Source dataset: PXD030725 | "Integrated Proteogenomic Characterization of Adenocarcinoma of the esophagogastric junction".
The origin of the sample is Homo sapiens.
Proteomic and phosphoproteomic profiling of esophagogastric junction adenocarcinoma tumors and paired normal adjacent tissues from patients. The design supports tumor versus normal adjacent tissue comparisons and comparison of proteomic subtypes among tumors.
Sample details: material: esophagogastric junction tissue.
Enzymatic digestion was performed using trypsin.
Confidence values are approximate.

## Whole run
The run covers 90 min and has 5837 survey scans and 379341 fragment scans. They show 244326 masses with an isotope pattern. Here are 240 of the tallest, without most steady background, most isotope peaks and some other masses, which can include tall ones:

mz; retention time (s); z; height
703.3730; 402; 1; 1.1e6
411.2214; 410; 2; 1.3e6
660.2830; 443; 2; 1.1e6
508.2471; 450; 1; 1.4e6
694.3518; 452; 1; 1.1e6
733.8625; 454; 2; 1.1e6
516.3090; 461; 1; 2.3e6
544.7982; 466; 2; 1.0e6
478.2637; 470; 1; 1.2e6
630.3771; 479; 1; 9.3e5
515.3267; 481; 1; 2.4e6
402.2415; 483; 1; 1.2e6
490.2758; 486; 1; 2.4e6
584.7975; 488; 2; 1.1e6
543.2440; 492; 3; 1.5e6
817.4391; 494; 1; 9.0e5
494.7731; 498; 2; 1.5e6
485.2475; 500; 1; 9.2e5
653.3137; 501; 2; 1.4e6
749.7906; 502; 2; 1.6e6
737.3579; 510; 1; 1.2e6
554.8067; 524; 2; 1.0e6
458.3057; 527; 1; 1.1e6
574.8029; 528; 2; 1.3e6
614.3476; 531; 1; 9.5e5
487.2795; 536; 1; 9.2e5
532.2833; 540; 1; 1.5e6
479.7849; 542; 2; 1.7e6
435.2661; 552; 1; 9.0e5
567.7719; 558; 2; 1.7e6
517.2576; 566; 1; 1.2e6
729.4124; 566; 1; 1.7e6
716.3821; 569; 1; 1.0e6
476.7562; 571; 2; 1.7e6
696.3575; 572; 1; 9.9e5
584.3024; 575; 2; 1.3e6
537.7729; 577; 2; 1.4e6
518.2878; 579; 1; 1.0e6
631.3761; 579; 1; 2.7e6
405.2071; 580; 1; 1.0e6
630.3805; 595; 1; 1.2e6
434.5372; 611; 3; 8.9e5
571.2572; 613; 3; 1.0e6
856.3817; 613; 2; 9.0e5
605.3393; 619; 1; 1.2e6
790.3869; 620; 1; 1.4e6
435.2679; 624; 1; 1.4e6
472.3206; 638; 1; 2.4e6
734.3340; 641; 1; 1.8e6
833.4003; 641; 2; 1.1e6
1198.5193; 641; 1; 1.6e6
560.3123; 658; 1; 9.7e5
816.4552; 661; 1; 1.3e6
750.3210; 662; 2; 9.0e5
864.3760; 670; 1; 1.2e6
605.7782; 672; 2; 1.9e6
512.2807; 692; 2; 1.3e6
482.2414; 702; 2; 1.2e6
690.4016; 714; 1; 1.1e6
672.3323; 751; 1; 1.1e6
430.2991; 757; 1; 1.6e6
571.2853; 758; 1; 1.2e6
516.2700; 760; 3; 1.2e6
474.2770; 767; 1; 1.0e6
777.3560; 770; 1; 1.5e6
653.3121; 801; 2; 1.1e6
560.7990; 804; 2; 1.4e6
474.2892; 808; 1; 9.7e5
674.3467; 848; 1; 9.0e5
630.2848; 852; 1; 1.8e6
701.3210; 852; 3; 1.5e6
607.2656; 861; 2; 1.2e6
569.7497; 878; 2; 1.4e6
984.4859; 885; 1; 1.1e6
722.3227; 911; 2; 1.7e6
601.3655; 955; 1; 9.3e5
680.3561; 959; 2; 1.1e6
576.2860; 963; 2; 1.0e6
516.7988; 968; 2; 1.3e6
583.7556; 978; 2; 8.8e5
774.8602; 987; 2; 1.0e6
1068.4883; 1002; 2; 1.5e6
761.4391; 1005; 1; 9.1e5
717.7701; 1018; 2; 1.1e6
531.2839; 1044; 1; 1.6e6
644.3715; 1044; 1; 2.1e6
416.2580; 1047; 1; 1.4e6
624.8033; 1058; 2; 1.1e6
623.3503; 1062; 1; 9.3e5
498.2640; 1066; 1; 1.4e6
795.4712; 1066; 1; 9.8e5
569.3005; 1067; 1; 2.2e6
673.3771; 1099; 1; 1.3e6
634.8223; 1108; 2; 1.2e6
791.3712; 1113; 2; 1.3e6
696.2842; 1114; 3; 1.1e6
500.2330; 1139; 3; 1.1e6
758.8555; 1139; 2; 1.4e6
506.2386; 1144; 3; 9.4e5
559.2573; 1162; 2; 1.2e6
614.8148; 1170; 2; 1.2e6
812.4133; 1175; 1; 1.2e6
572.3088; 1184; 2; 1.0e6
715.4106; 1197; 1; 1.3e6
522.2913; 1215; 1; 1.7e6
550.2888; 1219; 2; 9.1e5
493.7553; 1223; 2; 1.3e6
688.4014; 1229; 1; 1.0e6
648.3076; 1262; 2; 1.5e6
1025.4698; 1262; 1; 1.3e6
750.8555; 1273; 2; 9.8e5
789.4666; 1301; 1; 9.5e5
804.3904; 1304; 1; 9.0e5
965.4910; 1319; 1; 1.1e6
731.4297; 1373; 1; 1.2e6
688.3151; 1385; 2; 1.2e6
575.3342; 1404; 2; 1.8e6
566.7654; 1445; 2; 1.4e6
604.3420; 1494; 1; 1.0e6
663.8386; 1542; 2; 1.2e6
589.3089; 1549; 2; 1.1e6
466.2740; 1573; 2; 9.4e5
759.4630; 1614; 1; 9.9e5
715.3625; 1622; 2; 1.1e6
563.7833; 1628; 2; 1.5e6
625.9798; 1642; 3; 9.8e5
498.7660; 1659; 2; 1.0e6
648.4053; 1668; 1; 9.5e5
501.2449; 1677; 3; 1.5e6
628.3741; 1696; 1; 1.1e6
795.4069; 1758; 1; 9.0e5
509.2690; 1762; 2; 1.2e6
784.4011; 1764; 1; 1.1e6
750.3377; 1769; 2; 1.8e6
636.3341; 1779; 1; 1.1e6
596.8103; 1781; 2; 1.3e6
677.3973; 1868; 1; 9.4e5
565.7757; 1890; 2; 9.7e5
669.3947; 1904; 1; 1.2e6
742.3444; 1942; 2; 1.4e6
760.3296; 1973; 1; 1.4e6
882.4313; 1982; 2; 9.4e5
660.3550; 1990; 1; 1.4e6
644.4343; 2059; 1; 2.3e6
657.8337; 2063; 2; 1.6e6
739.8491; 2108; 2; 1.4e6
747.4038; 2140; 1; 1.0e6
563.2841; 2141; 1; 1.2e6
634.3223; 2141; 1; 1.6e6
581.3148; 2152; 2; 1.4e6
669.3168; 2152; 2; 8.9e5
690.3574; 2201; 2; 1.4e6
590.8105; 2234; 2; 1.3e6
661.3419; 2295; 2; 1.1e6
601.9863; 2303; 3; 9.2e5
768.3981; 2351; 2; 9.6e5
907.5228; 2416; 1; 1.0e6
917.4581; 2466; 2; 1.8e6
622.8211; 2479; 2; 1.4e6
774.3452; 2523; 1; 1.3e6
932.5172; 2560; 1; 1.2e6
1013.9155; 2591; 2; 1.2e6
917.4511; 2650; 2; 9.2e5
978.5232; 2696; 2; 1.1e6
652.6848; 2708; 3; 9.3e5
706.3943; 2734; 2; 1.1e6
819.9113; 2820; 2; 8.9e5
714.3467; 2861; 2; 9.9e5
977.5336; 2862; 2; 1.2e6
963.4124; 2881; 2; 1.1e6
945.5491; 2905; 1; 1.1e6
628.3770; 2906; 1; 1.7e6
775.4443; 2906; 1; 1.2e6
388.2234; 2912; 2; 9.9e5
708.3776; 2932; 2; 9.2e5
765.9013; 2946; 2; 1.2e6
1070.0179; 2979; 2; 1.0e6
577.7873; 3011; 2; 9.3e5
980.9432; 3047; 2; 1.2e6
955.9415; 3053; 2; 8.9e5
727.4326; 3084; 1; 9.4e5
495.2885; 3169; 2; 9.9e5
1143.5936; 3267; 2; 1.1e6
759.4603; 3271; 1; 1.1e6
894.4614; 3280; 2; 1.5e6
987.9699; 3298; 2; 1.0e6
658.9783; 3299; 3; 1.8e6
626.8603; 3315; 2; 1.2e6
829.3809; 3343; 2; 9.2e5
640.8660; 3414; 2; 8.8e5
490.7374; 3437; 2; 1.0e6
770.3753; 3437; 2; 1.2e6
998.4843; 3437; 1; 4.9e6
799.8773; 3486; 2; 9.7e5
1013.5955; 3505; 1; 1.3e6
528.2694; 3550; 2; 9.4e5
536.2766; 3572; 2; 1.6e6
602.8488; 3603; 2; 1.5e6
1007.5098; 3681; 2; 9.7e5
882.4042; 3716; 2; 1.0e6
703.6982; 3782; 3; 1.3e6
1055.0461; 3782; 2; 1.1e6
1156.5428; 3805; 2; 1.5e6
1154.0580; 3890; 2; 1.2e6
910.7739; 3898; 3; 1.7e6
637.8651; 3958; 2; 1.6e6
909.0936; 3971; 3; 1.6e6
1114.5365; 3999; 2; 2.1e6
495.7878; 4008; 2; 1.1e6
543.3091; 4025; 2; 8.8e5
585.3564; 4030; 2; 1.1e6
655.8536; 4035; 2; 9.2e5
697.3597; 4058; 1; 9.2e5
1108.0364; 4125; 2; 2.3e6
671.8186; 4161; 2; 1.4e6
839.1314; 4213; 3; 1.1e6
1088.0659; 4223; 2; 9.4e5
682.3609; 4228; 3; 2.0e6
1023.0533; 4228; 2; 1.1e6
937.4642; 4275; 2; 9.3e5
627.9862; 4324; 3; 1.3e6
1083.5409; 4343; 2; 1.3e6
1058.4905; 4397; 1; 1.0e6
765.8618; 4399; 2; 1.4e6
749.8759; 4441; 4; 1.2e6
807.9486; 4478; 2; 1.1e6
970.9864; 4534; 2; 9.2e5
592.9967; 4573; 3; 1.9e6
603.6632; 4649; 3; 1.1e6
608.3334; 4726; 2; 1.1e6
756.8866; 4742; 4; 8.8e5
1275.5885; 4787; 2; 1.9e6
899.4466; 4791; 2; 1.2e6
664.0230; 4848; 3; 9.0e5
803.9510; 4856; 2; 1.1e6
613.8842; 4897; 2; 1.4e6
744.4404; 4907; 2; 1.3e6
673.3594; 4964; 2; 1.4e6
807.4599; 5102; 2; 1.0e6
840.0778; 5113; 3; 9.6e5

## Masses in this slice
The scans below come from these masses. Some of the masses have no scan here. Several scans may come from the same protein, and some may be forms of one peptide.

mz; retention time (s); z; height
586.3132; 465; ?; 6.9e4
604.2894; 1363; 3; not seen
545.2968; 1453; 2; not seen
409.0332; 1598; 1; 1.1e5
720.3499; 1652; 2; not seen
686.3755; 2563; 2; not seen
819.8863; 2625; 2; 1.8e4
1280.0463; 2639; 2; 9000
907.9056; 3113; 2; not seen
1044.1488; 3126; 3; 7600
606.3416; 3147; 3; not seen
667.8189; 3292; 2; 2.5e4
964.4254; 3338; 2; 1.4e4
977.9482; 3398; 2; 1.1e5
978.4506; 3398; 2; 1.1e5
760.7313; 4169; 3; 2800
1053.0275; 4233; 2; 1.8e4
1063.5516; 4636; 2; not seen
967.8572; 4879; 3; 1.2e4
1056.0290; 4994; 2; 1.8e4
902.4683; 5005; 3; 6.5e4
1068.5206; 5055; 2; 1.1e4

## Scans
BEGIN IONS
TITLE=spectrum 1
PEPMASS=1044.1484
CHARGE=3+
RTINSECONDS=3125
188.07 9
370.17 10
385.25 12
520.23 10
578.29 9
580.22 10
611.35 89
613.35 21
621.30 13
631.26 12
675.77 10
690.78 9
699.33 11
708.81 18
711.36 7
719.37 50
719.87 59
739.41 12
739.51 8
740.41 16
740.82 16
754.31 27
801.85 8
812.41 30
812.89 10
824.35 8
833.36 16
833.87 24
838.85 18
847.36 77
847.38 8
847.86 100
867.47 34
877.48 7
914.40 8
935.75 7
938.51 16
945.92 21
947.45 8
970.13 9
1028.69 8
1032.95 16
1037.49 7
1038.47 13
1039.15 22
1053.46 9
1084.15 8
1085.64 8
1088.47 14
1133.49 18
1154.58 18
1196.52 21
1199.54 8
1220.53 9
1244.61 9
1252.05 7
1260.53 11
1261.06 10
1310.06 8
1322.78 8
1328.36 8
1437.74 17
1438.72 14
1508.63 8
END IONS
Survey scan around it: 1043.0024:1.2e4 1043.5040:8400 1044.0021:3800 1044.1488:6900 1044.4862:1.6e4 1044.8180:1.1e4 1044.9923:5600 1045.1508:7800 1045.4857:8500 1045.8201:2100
Fragment assignments: 385.25 -> y3 | 611.35 -> y5 | 621.30 -> y11++ | 719.37 -> y13++ | 719.87 -> y13++ M+1 | 739.41 -> y6 | 754.31 -> b13++ | 812.41 -> y14++ | 838.85 -> b14-NH3++ | 847.36 -> b14++ | 847.86 -> b14++ M+1 | 867.47 -> y7 | 938.51 -> y8 | 947.45 -> y16-H2O++ | 1038.47 -> parent-NH3+++ | 1088.47 -> b19-NH3++ | 1154.58 -> y10 | 1196.52 -> b21++ | 1252.05 -> b22-NH3++ | 1260.53 -> b22++ | 1437.74 -> y13
First choice: LLVSC[Carbamidomethyl]HSDGSYC[Carbamidomethyl]QWPVSSEAQQPEPLR (0.90)
Source protein: LLGL scribble cell polarity complex component 2 (LLGL2, Q6P1M3)

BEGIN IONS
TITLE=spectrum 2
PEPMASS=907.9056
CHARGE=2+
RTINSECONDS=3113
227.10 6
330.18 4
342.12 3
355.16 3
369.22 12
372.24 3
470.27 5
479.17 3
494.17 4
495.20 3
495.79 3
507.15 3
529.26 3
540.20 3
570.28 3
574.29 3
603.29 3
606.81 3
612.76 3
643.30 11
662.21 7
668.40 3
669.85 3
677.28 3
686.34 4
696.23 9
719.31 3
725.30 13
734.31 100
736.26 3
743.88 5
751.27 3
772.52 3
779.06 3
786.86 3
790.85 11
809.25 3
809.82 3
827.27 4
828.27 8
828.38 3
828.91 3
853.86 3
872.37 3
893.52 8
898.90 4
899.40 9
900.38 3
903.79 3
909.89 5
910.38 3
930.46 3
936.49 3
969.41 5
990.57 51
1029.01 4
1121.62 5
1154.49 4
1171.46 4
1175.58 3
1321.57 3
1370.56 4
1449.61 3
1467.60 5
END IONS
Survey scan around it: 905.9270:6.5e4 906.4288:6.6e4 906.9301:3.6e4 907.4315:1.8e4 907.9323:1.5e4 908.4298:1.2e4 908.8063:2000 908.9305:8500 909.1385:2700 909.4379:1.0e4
Fragment assignments: 227.10 -> internal-PE | 330.18 -> b3-H2O | 574.29 -> b5 | 612.76 -> y12-NH3++ | 643.30 -> b6-H2O | 677.28 -> y13-NH3++ | 725.30 -> y14-H2O++ | 734.31 -> y14++ | 790.85 -> y15++ | 828.38 -> b8-H2O | 898.90 -> parent-H2O++ | 899.40 -> parent-NH3++ | 969.41 -> y9 | 1154.49 -> y11 | 1321.57 -> b13 | 1370.56 -> y13 | 1449.61 -> y14-H2O | 1467.60 -> y14
First choice: FSIPESGQGGTEMDGFR (0.90)
Source protein: Receptor-interacting serine/threonine-protein kinase 3 (RIPK3, Q9Y572)

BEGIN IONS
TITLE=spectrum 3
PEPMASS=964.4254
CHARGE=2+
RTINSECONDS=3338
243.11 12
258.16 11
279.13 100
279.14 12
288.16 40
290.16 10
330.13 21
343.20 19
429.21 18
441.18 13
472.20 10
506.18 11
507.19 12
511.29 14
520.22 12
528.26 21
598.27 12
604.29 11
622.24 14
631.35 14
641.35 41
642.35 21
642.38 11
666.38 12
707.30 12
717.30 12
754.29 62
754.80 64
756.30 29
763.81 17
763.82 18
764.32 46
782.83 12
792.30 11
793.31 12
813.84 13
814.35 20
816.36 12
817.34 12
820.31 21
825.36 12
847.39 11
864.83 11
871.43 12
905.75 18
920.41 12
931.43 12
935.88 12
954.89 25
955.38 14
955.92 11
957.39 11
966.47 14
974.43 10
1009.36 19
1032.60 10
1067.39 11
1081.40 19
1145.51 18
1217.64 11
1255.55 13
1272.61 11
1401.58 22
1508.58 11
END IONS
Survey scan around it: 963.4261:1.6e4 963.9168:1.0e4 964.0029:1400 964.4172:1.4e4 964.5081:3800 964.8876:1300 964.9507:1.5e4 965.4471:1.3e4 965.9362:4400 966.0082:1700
Fragment assignments: 279.13 -> y2 | 330.13 -> b3 | 429.21 -> b4 | 528.26 -> b5 | 641.35 -> b6 | 955.92 -> parent-NH3++ | 1145.51 -> b11
First choice: EAEVVLC[Carbamidomethyl]GGTESMSQAPY (0.60); else something else (0.40)
Source protein: 3-ketoacyl-CoA thiolase, mitochondrial (ACAA2, P42765), if the peptide is right

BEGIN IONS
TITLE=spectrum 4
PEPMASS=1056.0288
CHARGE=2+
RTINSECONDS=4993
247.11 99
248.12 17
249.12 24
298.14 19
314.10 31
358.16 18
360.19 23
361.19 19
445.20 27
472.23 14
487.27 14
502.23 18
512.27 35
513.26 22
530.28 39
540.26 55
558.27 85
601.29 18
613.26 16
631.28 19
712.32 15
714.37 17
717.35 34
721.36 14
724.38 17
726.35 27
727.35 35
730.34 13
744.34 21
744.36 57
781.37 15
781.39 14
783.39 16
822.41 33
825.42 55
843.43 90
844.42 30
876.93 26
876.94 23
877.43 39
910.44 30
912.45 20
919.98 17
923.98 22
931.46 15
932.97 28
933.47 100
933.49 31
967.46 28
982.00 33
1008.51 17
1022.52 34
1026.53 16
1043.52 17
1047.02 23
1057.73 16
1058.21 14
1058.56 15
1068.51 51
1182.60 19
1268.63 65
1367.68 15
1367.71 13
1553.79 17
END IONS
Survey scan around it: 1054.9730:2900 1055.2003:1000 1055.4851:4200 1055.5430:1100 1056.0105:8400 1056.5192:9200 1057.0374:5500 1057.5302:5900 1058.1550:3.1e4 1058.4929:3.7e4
Fragment assignments: 247.11 -> y2 | 358.16 -> b3 | 360.19 -> y3 | 445.20 -> b4 | 502.23 -> internal-DSLW | 530.28 -> a5 | 540.26 -> b5-H2O | 558.27 -> b5 | 724.38 -> y6 | 726.35 -> b6-H2O | 744.36 -> b6 | 825.42 -> b7-H2O | 843.43 -> b7 | 877.43 -> y15++ | 912.45 -> b8-H2O | 923.98 -> b16-H2O++ | 932.97 -> b16++ | 967.46 -> y8 | 1043.52 -> b9 | 1047.02 -> parent-H2O++ | 1068.51 -> y9 | 1268.63 -> y11 | 1367.71 -> y12 | 1553.79 -> y13
First choice: LEDSLWVSLTDQHVQLPM (0.99)
Source protein: 3-ketoacyl-CoA thiolase, mitochondrial (ACAA2, P42765)

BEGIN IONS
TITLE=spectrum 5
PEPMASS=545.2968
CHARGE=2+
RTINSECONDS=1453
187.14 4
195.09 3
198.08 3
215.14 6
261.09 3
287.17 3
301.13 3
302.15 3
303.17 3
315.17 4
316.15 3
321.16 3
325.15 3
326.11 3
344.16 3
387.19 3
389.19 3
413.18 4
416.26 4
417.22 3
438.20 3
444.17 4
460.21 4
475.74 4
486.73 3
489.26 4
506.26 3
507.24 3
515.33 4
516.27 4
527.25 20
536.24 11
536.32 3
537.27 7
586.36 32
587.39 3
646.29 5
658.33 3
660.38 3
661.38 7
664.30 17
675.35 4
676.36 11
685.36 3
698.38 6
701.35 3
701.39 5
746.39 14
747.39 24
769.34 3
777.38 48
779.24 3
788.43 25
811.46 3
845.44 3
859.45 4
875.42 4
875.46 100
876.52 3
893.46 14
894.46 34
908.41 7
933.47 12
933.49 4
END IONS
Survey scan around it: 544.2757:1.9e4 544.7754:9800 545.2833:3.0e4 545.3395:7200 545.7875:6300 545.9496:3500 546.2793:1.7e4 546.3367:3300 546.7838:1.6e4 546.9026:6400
Fragment assignments: 187.14 -> a2 | 215.14 -> b2 | 303.17 -> y2 | 416.26 -> y3 | 515.33 -> y4 | 586.36 -> y5 | 701.39 -> y6 | 788.43 -> y7 | 875.46 -> y8
First choice: TISSDAVLQR (0.99)
Source protein: LLGL scribble cell polarity complex component 2 (LLGL2, Q6P1M3)

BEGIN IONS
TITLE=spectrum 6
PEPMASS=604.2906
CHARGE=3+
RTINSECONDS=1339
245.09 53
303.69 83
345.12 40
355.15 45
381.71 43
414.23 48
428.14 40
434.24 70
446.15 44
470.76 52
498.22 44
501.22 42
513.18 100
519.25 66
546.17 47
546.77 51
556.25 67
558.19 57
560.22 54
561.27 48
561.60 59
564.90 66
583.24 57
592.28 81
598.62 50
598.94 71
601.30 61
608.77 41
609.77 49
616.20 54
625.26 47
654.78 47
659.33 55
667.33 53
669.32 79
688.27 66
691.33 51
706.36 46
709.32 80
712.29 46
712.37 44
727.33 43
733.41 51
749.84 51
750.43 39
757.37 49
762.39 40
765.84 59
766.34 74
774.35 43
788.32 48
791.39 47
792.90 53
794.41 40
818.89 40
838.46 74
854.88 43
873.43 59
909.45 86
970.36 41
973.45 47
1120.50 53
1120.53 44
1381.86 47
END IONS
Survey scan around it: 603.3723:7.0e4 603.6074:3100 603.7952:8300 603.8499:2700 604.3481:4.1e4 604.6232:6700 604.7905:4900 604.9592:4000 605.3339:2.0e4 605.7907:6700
Fragment assignments: nothing assigned
First choice: no peptide assigned

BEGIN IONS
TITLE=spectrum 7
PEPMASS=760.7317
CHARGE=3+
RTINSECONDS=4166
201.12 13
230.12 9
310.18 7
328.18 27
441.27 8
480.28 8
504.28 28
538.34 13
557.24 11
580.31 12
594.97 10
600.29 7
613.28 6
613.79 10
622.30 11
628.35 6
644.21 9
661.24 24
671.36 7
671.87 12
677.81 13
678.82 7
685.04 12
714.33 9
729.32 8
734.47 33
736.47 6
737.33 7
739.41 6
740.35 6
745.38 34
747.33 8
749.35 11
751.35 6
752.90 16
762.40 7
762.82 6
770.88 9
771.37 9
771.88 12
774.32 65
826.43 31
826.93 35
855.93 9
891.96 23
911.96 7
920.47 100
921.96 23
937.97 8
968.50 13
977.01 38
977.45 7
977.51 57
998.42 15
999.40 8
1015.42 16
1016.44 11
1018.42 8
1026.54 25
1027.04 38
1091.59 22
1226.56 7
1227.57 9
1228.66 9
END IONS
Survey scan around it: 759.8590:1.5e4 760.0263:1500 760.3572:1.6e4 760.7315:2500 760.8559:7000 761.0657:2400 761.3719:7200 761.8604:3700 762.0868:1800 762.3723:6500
Fragment assignments: 201.12 -> a2 | 310.18 -> b3-H2O | 328.18 -> b3 | 441.27 -> b4 | 480.28 -> b5-H2O | 538.34 -> y4 | 671.36 -> y11++ | 734.47 -> y6 | 752.90 -> y12++ | 826.43 -> y13++ | 826.93 -> y13++ M+1 | 891.96 -> y14++ | 911.96 -> y15-NH3++ | 920.47 -> y15++ | 968.50 -> y16-NH3++ | 977.01 -> y16++ | 977.51 -> y16++ M+1 | 1026.54 -> y17++ | 1027.04 -> y17++ M+1 | 1091.59 -> y9 | 1228.66 -> y10
First choice: EVVLGMFYLHDQNPVLLHR (0.99)
Source protein: Receptor-interacting serine/threonine-protein kinase 3 (RIPK3, Q9Y572)

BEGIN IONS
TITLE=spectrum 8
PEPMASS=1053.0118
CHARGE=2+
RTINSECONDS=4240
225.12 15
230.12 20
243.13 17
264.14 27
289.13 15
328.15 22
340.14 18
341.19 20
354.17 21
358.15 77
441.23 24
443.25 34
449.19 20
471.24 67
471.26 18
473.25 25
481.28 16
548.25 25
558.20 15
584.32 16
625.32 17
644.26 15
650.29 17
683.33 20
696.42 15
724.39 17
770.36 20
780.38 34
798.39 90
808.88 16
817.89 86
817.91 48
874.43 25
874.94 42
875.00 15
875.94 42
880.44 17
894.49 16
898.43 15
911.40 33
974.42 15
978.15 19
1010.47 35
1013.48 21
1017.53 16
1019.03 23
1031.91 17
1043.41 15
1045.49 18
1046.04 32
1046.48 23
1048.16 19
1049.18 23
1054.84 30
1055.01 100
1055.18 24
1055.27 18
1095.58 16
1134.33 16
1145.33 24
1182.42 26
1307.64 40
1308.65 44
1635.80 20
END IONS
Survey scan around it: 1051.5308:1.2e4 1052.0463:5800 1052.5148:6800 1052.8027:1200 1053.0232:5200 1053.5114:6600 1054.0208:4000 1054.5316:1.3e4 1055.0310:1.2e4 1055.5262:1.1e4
Fragment assignments: 358.15 -> b3 | 441.23 -> internal-ELPT | 443.25 -> a4 | 449.19 -> y3 | 471.24 -> b4 | 548.25 -> y4 | 625.32 -> internal-PTEPSL | 780.38 -> b7-H2O | 798.39 -> b7 | 808.88 -> y14-H2O++ | 817.89 -> y14++ | 874.43 -> y15++ | 911.40 -> y7 | 1010.47 -> y8 | 1307.64 -> y11 | 1308.65 -> y11 M+1
First choice: EVELPTEPSLVYEAVC[Carbamidomethyl]NR (0.90)
Source protein: Receptor-interacting serine/threonine-protein kinase 3 (RIPK3, Q9Y572)

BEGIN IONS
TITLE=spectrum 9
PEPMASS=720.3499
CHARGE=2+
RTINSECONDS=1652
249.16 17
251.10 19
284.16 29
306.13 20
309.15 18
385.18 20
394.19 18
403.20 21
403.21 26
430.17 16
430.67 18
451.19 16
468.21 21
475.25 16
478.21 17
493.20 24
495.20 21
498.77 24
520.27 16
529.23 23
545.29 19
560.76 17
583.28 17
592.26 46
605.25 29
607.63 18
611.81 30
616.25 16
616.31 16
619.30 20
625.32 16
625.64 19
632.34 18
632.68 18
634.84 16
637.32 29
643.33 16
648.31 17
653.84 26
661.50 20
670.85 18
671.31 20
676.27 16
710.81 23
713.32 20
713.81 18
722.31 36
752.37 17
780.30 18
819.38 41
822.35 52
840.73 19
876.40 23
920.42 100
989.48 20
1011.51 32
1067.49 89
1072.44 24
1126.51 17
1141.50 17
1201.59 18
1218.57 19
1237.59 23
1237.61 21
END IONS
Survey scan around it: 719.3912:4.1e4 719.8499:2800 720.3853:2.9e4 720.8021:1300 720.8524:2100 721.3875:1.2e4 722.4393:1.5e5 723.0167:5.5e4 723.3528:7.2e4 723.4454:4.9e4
Fragment assignments: 284.16 -> b3-H2O | 478.21 -> y4 | 520.27 -> b5 | 560.76 -> y10-H2O++ | 592.26 -> y5 | 619.30 -> y11++ | 819.38 -> y7 | 920.42 -> y8 | 1067.49 -> y9 | 1237.61 -> y11
First choice: TTVAFTQVNSEDK (0.99)
Source protein: Large ribosomal subunit protein eL8 (RPL7A, P62424)

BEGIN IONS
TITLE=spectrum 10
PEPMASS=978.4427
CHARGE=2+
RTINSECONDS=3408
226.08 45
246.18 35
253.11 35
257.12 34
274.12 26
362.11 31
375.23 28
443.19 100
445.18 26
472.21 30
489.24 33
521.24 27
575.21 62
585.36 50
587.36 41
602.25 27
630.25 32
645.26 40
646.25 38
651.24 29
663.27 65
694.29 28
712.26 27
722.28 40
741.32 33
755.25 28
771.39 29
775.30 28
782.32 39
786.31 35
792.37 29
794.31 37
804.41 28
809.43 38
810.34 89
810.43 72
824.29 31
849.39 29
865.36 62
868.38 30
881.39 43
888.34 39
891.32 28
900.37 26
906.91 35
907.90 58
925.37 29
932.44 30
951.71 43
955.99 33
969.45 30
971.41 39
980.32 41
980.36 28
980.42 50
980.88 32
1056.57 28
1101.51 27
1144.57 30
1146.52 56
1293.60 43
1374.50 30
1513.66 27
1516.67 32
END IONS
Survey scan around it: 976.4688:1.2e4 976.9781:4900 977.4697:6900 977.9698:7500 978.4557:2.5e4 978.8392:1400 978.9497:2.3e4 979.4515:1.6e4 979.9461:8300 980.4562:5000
Fragment assignments: 246.18 -> y2 | 257.12 -> b3 | 375.23 -> y3 | 443.19 -> b5 | 585.36 -> y5 | 645.26 -> b7-H2O | 646.25 -> b7-NH3 | 663.27 -> b7 | 810.34 -> b8 | 925.37 -> b9 | 969.45 -> parent-H2O++ | 1146.52 -> y10 | 1293.60 -> y11 | 1513.66 -> y13
First choice: AANDAGYFN[Deamidated]DEMAPIEVK (0.60); else something else (0.40)
Source protein: 3-ketoacyl-CoA thiolase, mitochondrial (ACAA2, P42765), if the peptide is right

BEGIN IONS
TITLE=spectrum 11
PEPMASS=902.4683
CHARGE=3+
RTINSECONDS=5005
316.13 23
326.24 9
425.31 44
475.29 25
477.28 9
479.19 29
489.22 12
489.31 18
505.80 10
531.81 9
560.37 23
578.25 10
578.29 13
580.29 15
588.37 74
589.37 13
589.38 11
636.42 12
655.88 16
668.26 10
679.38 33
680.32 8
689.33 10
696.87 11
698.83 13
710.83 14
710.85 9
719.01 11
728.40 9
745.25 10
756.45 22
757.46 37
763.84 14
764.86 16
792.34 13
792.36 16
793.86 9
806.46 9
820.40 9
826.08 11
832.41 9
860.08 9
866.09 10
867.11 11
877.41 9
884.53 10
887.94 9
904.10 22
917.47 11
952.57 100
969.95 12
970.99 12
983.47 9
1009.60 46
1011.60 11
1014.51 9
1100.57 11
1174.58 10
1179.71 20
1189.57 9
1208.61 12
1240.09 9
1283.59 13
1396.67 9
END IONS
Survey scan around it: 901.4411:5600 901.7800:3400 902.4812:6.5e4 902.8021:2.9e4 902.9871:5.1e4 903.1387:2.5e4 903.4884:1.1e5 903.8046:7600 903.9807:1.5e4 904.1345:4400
Fragment assignments: 475.29 -> y5 | 588.37 -> y6 | 655.88 -> y14++ | 679.38 -> b6 | 756.45 -> y8 | 952.57 -> y10 | 983.47 -> b9 | 1009.60 -> y11 | 1179.71 -> y13
First choice: IVGYFVSGC[Carbamidomethyl]DPSIMGIGPVPAISGALK (0.90)
Source protein: 3-ketoacyl-CoA thiolase, mitochondrial (ACAA2, P42765)

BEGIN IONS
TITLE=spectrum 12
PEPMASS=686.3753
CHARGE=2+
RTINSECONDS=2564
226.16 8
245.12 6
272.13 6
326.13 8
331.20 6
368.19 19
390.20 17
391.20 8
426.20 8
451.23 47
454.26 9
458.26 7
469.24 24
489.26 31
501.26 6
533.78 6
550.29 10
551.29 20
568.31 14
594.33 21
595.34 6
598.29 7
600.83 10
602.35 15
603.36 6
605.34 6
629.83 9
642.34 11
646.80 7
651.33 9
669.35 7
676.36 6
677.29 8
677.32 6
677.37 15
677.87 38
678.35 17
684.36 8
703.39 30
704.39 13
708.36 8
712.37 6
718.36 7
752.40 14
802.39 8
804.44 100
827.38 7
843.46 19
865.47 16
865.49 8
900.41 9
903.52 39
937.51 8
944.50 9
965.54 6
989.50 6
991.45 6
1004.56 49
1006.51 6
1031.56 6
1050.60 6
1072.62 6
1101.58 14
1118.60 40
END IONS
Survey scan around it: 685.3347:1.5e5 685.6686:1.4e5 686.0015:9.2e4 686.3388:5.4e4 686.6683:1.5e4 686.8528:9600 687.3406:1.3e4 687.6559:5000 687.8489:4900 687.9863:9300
Fragment assignments: 226.16 -> a3 | 368.19 -> b4 | 390.20 -> y3 | 451.23 -> b5-H2O | 469.24 -> b5 | 489.26 -> y4 | 551.29 -> y10-NH3++ | 568.31 -> b6 | 600.83 -> y11-NH3++ | 602.35 -> y5 | 651.33 -> b7-H2O | 669.35 -> b7 | 677.37 -> parent-H2O++ | 703.39 -> y6 | 752.40 -> b8-H2O | 804.44 -> y7 | 865.47 -> b9-H2O | 903.52 -> y8 | 965.54 -> b10-NH3 | 1004.56 -> y9 | 1101.58 -> y10-NH3 | 1118.60 -> y10
First choice: [Delta:H(2)C(2)]-AGVNTVTTLVENK (0.85); else something else (0.15)
Source protein: Large ribosomal subunit protein eL8 (RPL7A, P62424)

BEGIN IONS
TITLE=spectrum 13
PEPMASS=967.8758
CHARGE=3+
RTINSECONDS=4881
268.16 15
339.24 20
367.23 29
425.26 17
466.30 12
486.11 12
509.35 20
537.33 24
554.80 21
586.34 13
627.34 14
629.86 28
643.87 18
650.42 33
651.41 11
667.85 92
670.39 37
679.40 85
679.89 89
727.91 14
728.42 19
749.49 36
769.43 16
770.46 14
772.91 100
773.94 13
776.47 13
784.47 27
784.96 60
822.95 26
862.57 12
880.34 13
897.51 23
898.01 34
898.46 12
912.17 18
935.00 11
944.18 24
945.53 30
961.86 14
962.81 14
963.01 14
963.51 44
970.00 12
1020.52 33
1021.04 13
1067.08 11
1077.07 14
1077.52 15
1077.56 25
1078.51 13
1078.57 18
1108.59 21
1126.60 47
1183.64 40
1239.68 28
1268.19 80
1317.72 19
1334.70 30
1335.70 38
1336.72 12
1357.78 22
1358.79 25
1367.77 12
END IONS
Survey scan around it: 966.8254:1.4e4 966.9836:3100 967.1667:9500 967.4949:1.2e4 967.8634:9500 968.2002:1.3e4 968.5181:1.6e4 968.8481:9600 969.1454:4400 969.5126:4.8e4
Fragment assignments: 339.24 -> a4 | 367.23 -> b4 | 466.30 -> internal-PVVGI | 509.35 -> a6 | 537.33 -> b6 | 554.80 -> y10++ | 586.34 -> b12++ | 629.86 -> b13++ | 650.42 -> b7 | 667.85 -> y12++ | 670.39 -> b14-H2O++ | 679.40 -> b14++ | 679.89 -> b14++ M+1 | 727.91 -> b15++ | 728.42 -> b15++ M+1 | 749.49 -> b8 | 769.43 -> y7 | 772.91 -> y14++ | 784.47 -> b16++ | 862.57 -> b9 | 897.51 -> b18++ | 898.01 -> b18++ M+1 | 898.46 -> y8 | 961.86 -> parent-H2O+++ | 963.01 -> y18++ | 1020.52 -> y19++ | 1077.07 -> y20++ | 1108.59 -> y10 | 1126.60 -> y21++ | 1239.68 -> y23++ | 1268.19 -> y24++ | 1317.72 -> y25++ | 1334.70 -> y12 | 1335.70 -> y12 M+1 | 1357.78 -> b14 | 1358.79 -> b14 M+1
First choice: APVVGILVLDGHSVPLPEPLEVAHDLSK (0.99)
Source protein: LLGL scribble cell polarity complex component 2 (LLGL2, Q6P1M3)

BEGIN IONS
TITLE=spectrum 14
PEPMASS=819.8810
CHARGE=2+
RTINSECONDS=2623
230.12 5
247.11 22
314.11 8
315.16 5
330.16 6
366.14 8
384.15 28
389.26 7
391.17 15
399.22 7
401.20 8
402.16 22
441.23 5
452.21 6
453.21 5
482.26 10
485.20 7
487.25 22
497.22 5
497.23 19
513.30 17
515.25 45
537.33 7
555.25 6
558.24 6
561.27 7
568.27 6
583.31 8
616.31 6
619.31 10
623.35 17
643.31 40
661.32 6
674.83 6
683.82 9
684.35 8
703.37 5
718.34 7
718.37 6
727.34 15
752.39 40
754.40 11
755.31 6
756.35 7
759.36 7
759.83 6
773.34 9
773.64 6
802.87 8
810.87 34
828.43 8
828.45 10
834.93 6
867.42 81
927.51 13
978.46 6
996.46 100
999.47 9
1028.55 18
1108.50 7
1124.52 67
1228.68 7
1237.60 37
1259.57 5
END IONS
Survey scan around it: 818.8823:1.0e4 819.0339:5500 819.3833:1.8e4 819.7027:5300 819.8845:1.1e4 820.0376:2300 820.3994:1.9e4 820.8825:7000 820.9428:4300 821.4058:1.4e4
Fragment assignments: 330.16 -> internal-SEL | 384.15 -> b5-H2O | 401.20 -> internal-ASEL | 402.16 -> b5 | 487.25 -> a6 | 497.23 -> b6-H2O | 515.25 -> b6 | 619.31 -> y10++ | 623.35 -> y5 | 643.31 -> b7 | 674.83 -> y11-H2O++ | 683.82 -> y11++ | 718.34 -> y12-H2O++ | 727.34 -> y12++ | 752.39 -> y6 | 755.31 -> b8-NH3 | 810.87 -> parent-H2O++ | 867.42 -> y7 | 978.46 -> y8-H2O | 996.46 -> y8 | 1124.52 -> y9 | 1237.60 -> y10
First choice: GGASELQEDESFTLR (0.99)
Source protein: LLGL scribble cell polarity complex component 2 (LLGL2, Q6P1M3)

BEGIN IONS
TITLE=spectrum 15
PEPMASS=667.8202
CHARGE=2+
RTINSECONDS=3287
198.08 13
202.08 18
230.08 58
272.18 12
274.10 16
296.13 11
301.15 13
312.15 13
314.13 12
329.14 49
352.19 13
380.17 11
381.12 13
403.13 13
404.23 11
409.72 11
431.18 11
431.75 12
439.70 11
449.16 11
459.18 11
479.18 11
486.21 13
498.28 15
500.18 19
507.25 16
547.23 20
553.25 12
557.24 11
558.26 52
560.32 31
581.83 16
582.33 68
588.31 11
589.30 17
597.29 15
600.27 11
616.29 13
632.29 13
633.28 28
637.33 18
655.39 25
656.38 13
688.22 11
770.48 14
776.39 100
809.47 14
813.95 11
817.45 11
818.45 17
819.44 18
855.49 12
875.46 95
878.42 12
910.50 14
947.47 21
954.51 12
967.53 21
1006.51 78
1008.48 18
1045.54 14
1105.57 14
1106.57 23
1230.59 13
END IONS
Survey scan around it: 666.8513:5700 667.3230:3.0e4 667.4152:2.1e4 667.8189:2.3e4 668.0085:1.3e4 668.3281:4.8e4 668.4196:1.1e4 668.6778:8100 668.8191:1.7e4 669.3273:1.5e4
Fragment assignments: 202.08 -> a2 | 230.08 -> b2 | 301.15 -> a3 | 329.14 -> b3 | 560.32 -> y4 | 776.39 -> y6 | 875.46 -> y7 | 1006.51 -> y8 | 1105.57 -> y9
First choice: NDVMVSEWLNK (0.99)
Source protein: Receptor-interacting serine/threonine-protein kinase 3 (RIPK3, Q9Y572)

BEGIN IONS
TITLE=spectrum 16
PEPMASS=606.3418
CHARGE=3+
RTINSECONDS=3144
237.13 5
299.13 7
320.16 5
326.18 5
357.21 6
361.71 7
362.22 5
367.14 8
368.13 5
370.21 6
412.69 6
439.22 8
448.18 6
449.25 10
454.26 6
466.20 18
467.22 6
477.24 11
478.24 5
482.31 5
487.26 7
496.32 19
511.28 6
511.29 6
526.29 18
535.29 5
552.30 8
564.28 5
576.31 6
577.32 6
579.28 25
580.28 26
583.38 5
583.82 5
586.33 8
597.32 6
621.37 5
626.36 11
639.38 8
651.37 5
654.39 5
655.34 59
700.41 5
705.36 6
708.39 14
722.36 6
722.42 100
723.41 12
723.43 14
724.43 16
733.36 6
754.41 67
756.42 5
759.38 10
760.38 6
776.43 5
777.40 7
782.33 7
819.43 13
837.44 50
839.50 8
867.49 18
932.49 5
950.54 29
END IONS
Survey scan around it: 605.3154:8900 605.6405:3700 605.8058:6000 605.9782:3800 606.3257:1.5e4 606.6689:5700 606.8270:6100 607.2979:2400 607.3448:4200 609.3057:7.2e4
Fragment assignments: 237.13 -> internal-HV | 299.13 -> internal-PSN | 357.21 -> b3 | 361.71 -> y6++ | 454.26 -> b4 | 477.24 -> internal-PELH | 496.32 -> y4 | 576.31 -> internal-PELHV | 655.34 -> b6 | 722.42 -> y6 | 754.41 -> b7 | 819.43 -> y7-H2O | 837.44 -> y7 | 839.50 -> a8 | 867.49 -> b8 | 950.54 -> y8
First choice: DLKPSNVLLDPELHVK (0.99)
Source protein: Receptor-interacting serine/threonine-protein kinase 3 (RIPK3, Q9Y572)

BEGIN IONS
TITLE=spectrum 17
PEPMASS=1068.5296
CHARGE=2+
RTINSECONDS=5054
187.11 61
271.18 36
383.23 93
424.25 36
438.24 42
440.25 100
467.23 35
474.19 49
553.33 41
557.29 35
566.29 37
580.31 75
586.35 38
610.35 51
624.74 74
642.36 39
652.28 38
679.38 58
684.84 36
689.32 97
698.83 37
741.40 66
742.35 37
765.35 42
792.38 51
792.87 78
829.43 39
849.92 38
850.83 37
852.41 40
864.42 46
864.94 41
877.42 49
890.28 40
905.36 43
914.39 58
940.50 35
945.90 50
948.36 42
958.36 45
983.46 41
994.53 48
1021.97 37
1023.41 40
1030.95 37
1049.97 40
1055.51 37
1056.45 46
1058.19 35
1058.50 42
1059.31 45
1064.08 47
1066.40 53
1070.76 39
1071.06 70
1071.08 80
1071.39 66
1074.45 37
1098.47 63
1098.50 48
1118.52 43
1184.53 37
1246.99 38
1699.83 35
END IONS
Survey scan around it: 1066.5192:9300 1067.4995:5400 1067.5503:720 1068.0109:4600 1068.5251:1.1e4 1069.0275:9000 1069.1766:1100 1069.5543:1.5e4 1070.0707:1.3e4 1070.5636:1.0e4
Against scan 11, the neutral mass is about 569.34 Da lighter. Recurring here: that scan's b6 and b9. Moved by the same mass: that scan's y10 to 383.23 (y4 here).
Fragment assignments: 187.11 -> y2 | 383.23 -> y4 | 440.25 -> y5 | 467.23 -> internal-VGYF | 553.33 -> y6 | 580.31 -> b5 | 610.35 -> y7 | 679.38 -> b6 | 741.40 -> y8 | 983.46 -> b9 | 1098.50 -> b10
First choice: IVGYFVSGC[Carbamidomethyl]DPSIMGIGPVPA (0.99)
Source protein: 3-ketoacyl-CoA thiolase, mitochondrial (ACAA2, P42765)

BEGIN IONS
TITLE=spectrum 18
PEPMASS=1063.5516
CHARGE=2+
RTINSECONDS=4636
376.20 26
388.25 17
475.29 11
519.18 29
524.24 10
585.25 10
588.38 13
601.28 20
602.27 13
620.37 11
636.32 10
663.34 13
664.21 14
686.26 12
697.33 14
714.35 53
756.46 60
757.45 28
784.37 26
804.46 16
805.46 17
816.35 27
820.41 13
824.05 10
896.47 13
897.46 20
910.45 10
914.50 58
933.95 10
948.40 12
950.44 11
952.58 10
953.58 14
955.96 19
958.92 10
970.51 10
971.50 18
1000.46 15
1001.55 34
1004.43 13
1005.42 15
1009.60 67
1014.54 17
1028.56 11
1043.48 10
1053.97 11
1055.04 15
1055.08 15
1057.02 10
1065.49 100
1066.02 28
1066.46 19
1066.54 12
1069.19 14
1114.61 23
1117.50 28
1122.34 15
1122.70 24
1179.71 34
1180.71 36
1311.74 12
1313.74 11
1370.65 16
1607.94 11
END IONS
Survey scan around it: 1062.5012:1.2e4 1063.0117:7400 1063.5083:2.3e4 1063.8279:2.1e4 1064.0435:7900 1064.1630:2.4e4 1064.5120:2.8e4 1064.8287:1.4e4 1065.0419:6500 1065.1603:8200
Compared with scan 11, this peptide measures about 579.29 Da lighter. The peaks in common include scan 11's y5, y6, y8, y10, y11 and y13.
Fragment assignments: 388.25 -> y4 | 475.29 -> y5 | 519.18 -> b5 | 588.38 -> y6 | 756.46 -> y8 | 804.46 -> y17++ | 816.35 -> b8 | 952.58 -> y10 | 970.51 -> y20++ | 1004.43 -> b10 | 1009.60 -> y11 | 1055.04 -> parent-NH3++ | 1117.50 -> b11 | 1122.70 -> y12 | 1179.71 -> y13 | 1180.71 -> y13 M+1 | 1370.65 -> b14 | 1607.94 -> y17
First choice: VSGC[Carbamidomethyl]DPSIMGIGPVPAISGALK (0.99)
Source protein: 3-ketoacyl-CoA thiolase, mitochondrial (ACAA2, P42765)

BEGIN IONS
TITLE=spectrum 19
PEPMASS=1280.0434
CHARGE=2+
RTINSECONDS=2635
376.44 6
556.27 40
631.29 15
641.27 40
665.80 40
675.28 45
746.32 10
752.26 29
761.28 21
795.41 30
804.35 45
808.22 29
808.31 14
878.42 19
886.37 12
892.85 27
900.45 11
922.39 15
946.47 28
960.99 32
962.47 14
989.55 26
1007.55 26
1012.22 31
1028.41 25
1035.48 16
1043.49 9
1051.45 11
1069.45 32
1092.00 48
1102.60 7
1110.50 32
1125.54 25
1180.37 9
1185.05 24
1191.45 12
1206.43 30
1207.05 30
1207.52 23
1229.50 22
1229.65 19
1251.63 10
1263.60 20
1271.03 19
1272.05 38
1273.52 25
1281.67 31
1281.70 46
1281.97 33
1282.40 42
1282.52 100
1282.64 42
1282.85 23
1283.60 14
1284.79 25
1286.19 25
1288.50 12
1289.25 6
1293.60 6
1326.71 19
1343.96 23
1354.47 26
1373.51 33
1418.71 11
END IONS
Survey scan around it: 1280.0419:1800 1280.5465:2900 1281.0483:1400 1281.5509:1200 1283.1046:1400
Fragment assignments: nothing assigned
First choice: none found

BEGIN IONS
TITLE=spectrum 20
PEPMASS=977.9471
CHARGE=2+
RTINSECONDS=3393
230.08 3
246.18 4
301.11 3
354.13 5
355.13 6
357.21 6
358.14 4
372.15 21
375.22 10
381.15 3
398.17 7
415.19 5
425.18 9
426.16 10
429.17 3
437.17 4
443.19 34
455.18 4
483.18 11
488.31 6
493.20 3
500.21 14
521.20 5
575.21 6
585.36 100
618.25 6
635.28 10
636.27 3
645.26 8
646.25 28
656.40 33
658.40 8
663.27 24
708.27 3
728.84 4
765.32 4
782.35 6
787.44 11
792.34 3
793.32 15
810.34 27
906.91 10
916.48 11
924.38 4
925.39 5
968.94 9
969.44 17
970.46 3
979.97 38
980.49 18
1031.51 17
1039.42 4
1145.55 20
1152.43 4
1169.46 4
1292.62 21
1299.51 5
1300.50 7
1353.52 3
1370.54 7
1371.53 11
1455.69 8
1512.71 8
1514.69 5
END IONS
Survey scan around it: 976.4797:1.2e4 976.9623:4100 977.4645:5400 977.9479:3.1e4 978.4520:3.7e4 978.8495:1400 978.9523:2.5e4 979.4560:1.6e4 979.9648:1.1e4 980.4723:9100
Fragment assignments: 230.08 -> internal-ND | 246.18 -> y2 | 301.11 -> internal-AND | 355.13 -> b4-NH3 | 357.21 -> y3-H2O | 358.14 -> internal-NDAG | 372.15 -> b4 | 375.22 -> y3 | 415.19 -> a5 | 425.18 -> b5-H2O | 426.16 -> b5-NH3 | 443.19 -> b5 | 483.18 -> b6-NH3 | 488.31 -> y4 | 500.21 -> b6 | 585.36 -> y5 | 635.28 -> a7 | 645.26 -> b7-H2O | 646.25 -> b7-NH3 | 656.40 -> y6 | 663.27 -> b7 | 787.44 -> y7 | 792.34 -> b8-H2O | 793.32 -> b8-NH3 | 810.34 -> b8 | 906.91 -> y16++ | 916.48 -> y8 | 924.38 -> b9 | 925.39 -> b9 M+1 | 968.94 -> parent-H2O++ | 969.44 -> parent-NH3++ | 1031.51 -> y9 | 1039.42 -> b10 | 1145.55 -> y10 | 1292.62 -> y11 | 1370.54 -> b13 | 1455.69 -> y12 | 1512.71 -> y13
First choice: AANDAGYFNDEMAPIEVK (0.99)
Source protein: 3-ketoacyl-CoA thiolase, mitochondrial (ACAA2, P42765)

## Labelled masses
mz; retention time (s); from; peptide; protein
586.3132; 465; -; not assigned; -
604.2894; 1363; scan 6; not assigned; -
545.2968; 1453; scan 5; TISSDAVLQR; LLGL2
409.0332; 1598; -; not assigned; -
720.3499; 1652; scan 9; TTVAFTQVNSEDK; RPL7A
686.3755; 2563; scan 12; [Delta:H(2)C(2)]-AGVNTVTTLVENK; RPL7A
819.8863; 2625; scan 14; GGASELQEDESFTLR; LLGL2
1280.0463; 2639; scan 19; not assigned; -
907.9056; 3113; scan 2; FSIPESGQGGTEMDGFR; RIPK3
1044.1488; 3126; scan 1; LLVSC[Carbamidomethyl]HSDGSYC[Carbamidomethyl]QWPVSSEAQQPEPLR; LLGL2
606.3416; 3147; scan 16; DLKPSNVLLDPELHVK; RIPK3
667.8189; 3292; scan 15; NDVMVSEWLNK; RIPK3
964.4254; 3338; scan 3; EAEVVLC[Carbamidomethyl]GGTESMSQAPY (uncertain); ACAA2, if the peptide is right
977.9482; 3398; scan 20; AANDAGYFNDEMAPIEVK; ACAA2
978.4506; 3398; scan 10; AANDAGYFN[Deamidated]DEMAPIEVK (uncertain); ACAA2, if the peptide is right
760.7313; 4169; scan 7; EVVLGMFYLHDQNPVLLHR; RIPK3
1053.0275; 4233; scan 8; EVELPTEPSLVYEAVC[Carbamidomethyl]NR; RIPK3
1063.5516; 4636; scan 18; VSGC[Carbamidomethyl]DPSIMGIGPVPAISGALK; ACAA2
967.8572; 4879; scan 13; APVVGILVLDGHSVPLPEPLEVAHDLSK; LLGL2
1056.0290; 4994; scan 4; LEDSLWVSLTDQHVQLPM; ACAA2
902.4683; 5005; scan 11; IVGYFVSGC[Carbamidomethyl]DPSIMGIGPVPAISGALK; ACAA2
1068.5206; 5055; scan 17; IVGYFVSGC[Carbamidomethyl]DPSIMGIGPVPA; ACAA2

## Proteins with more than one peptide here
- Scans 1, 5, 13 and 14: 4 peptides of LLGL scribble cell polarity complex component 2 (LLGL2, Q6P1M3). These scans cover residues 106-120, 168-177, 244-270 and 774-801 of its 1020 residues.
- Scans 2, 7, 8, 15 and 16: 5 peptides of Receptor-interacting serine/threonine-protein kinase 3 (RIPK3, Q9Y572). These scans cover residues 123-157, 219-236, 315-331 and 341-351 of its 518 residues.
- Scans 4, 11, 17, 18 and 20: 5 peptides of 3-ketoacyl-CoA thiolase, mitochondrial (ACAA2, P42765). These scans cover residues 144-161, 192-209 and 279-305 of its 397 residues. Scans 3 and 10 may belong here too.
- Scans 9 and 12: 2 peptides of Large ribosomal subunit protein eL8 (RPL7A, P62424). These scans cover residues 138-150 and 200-212 of its 266 residues.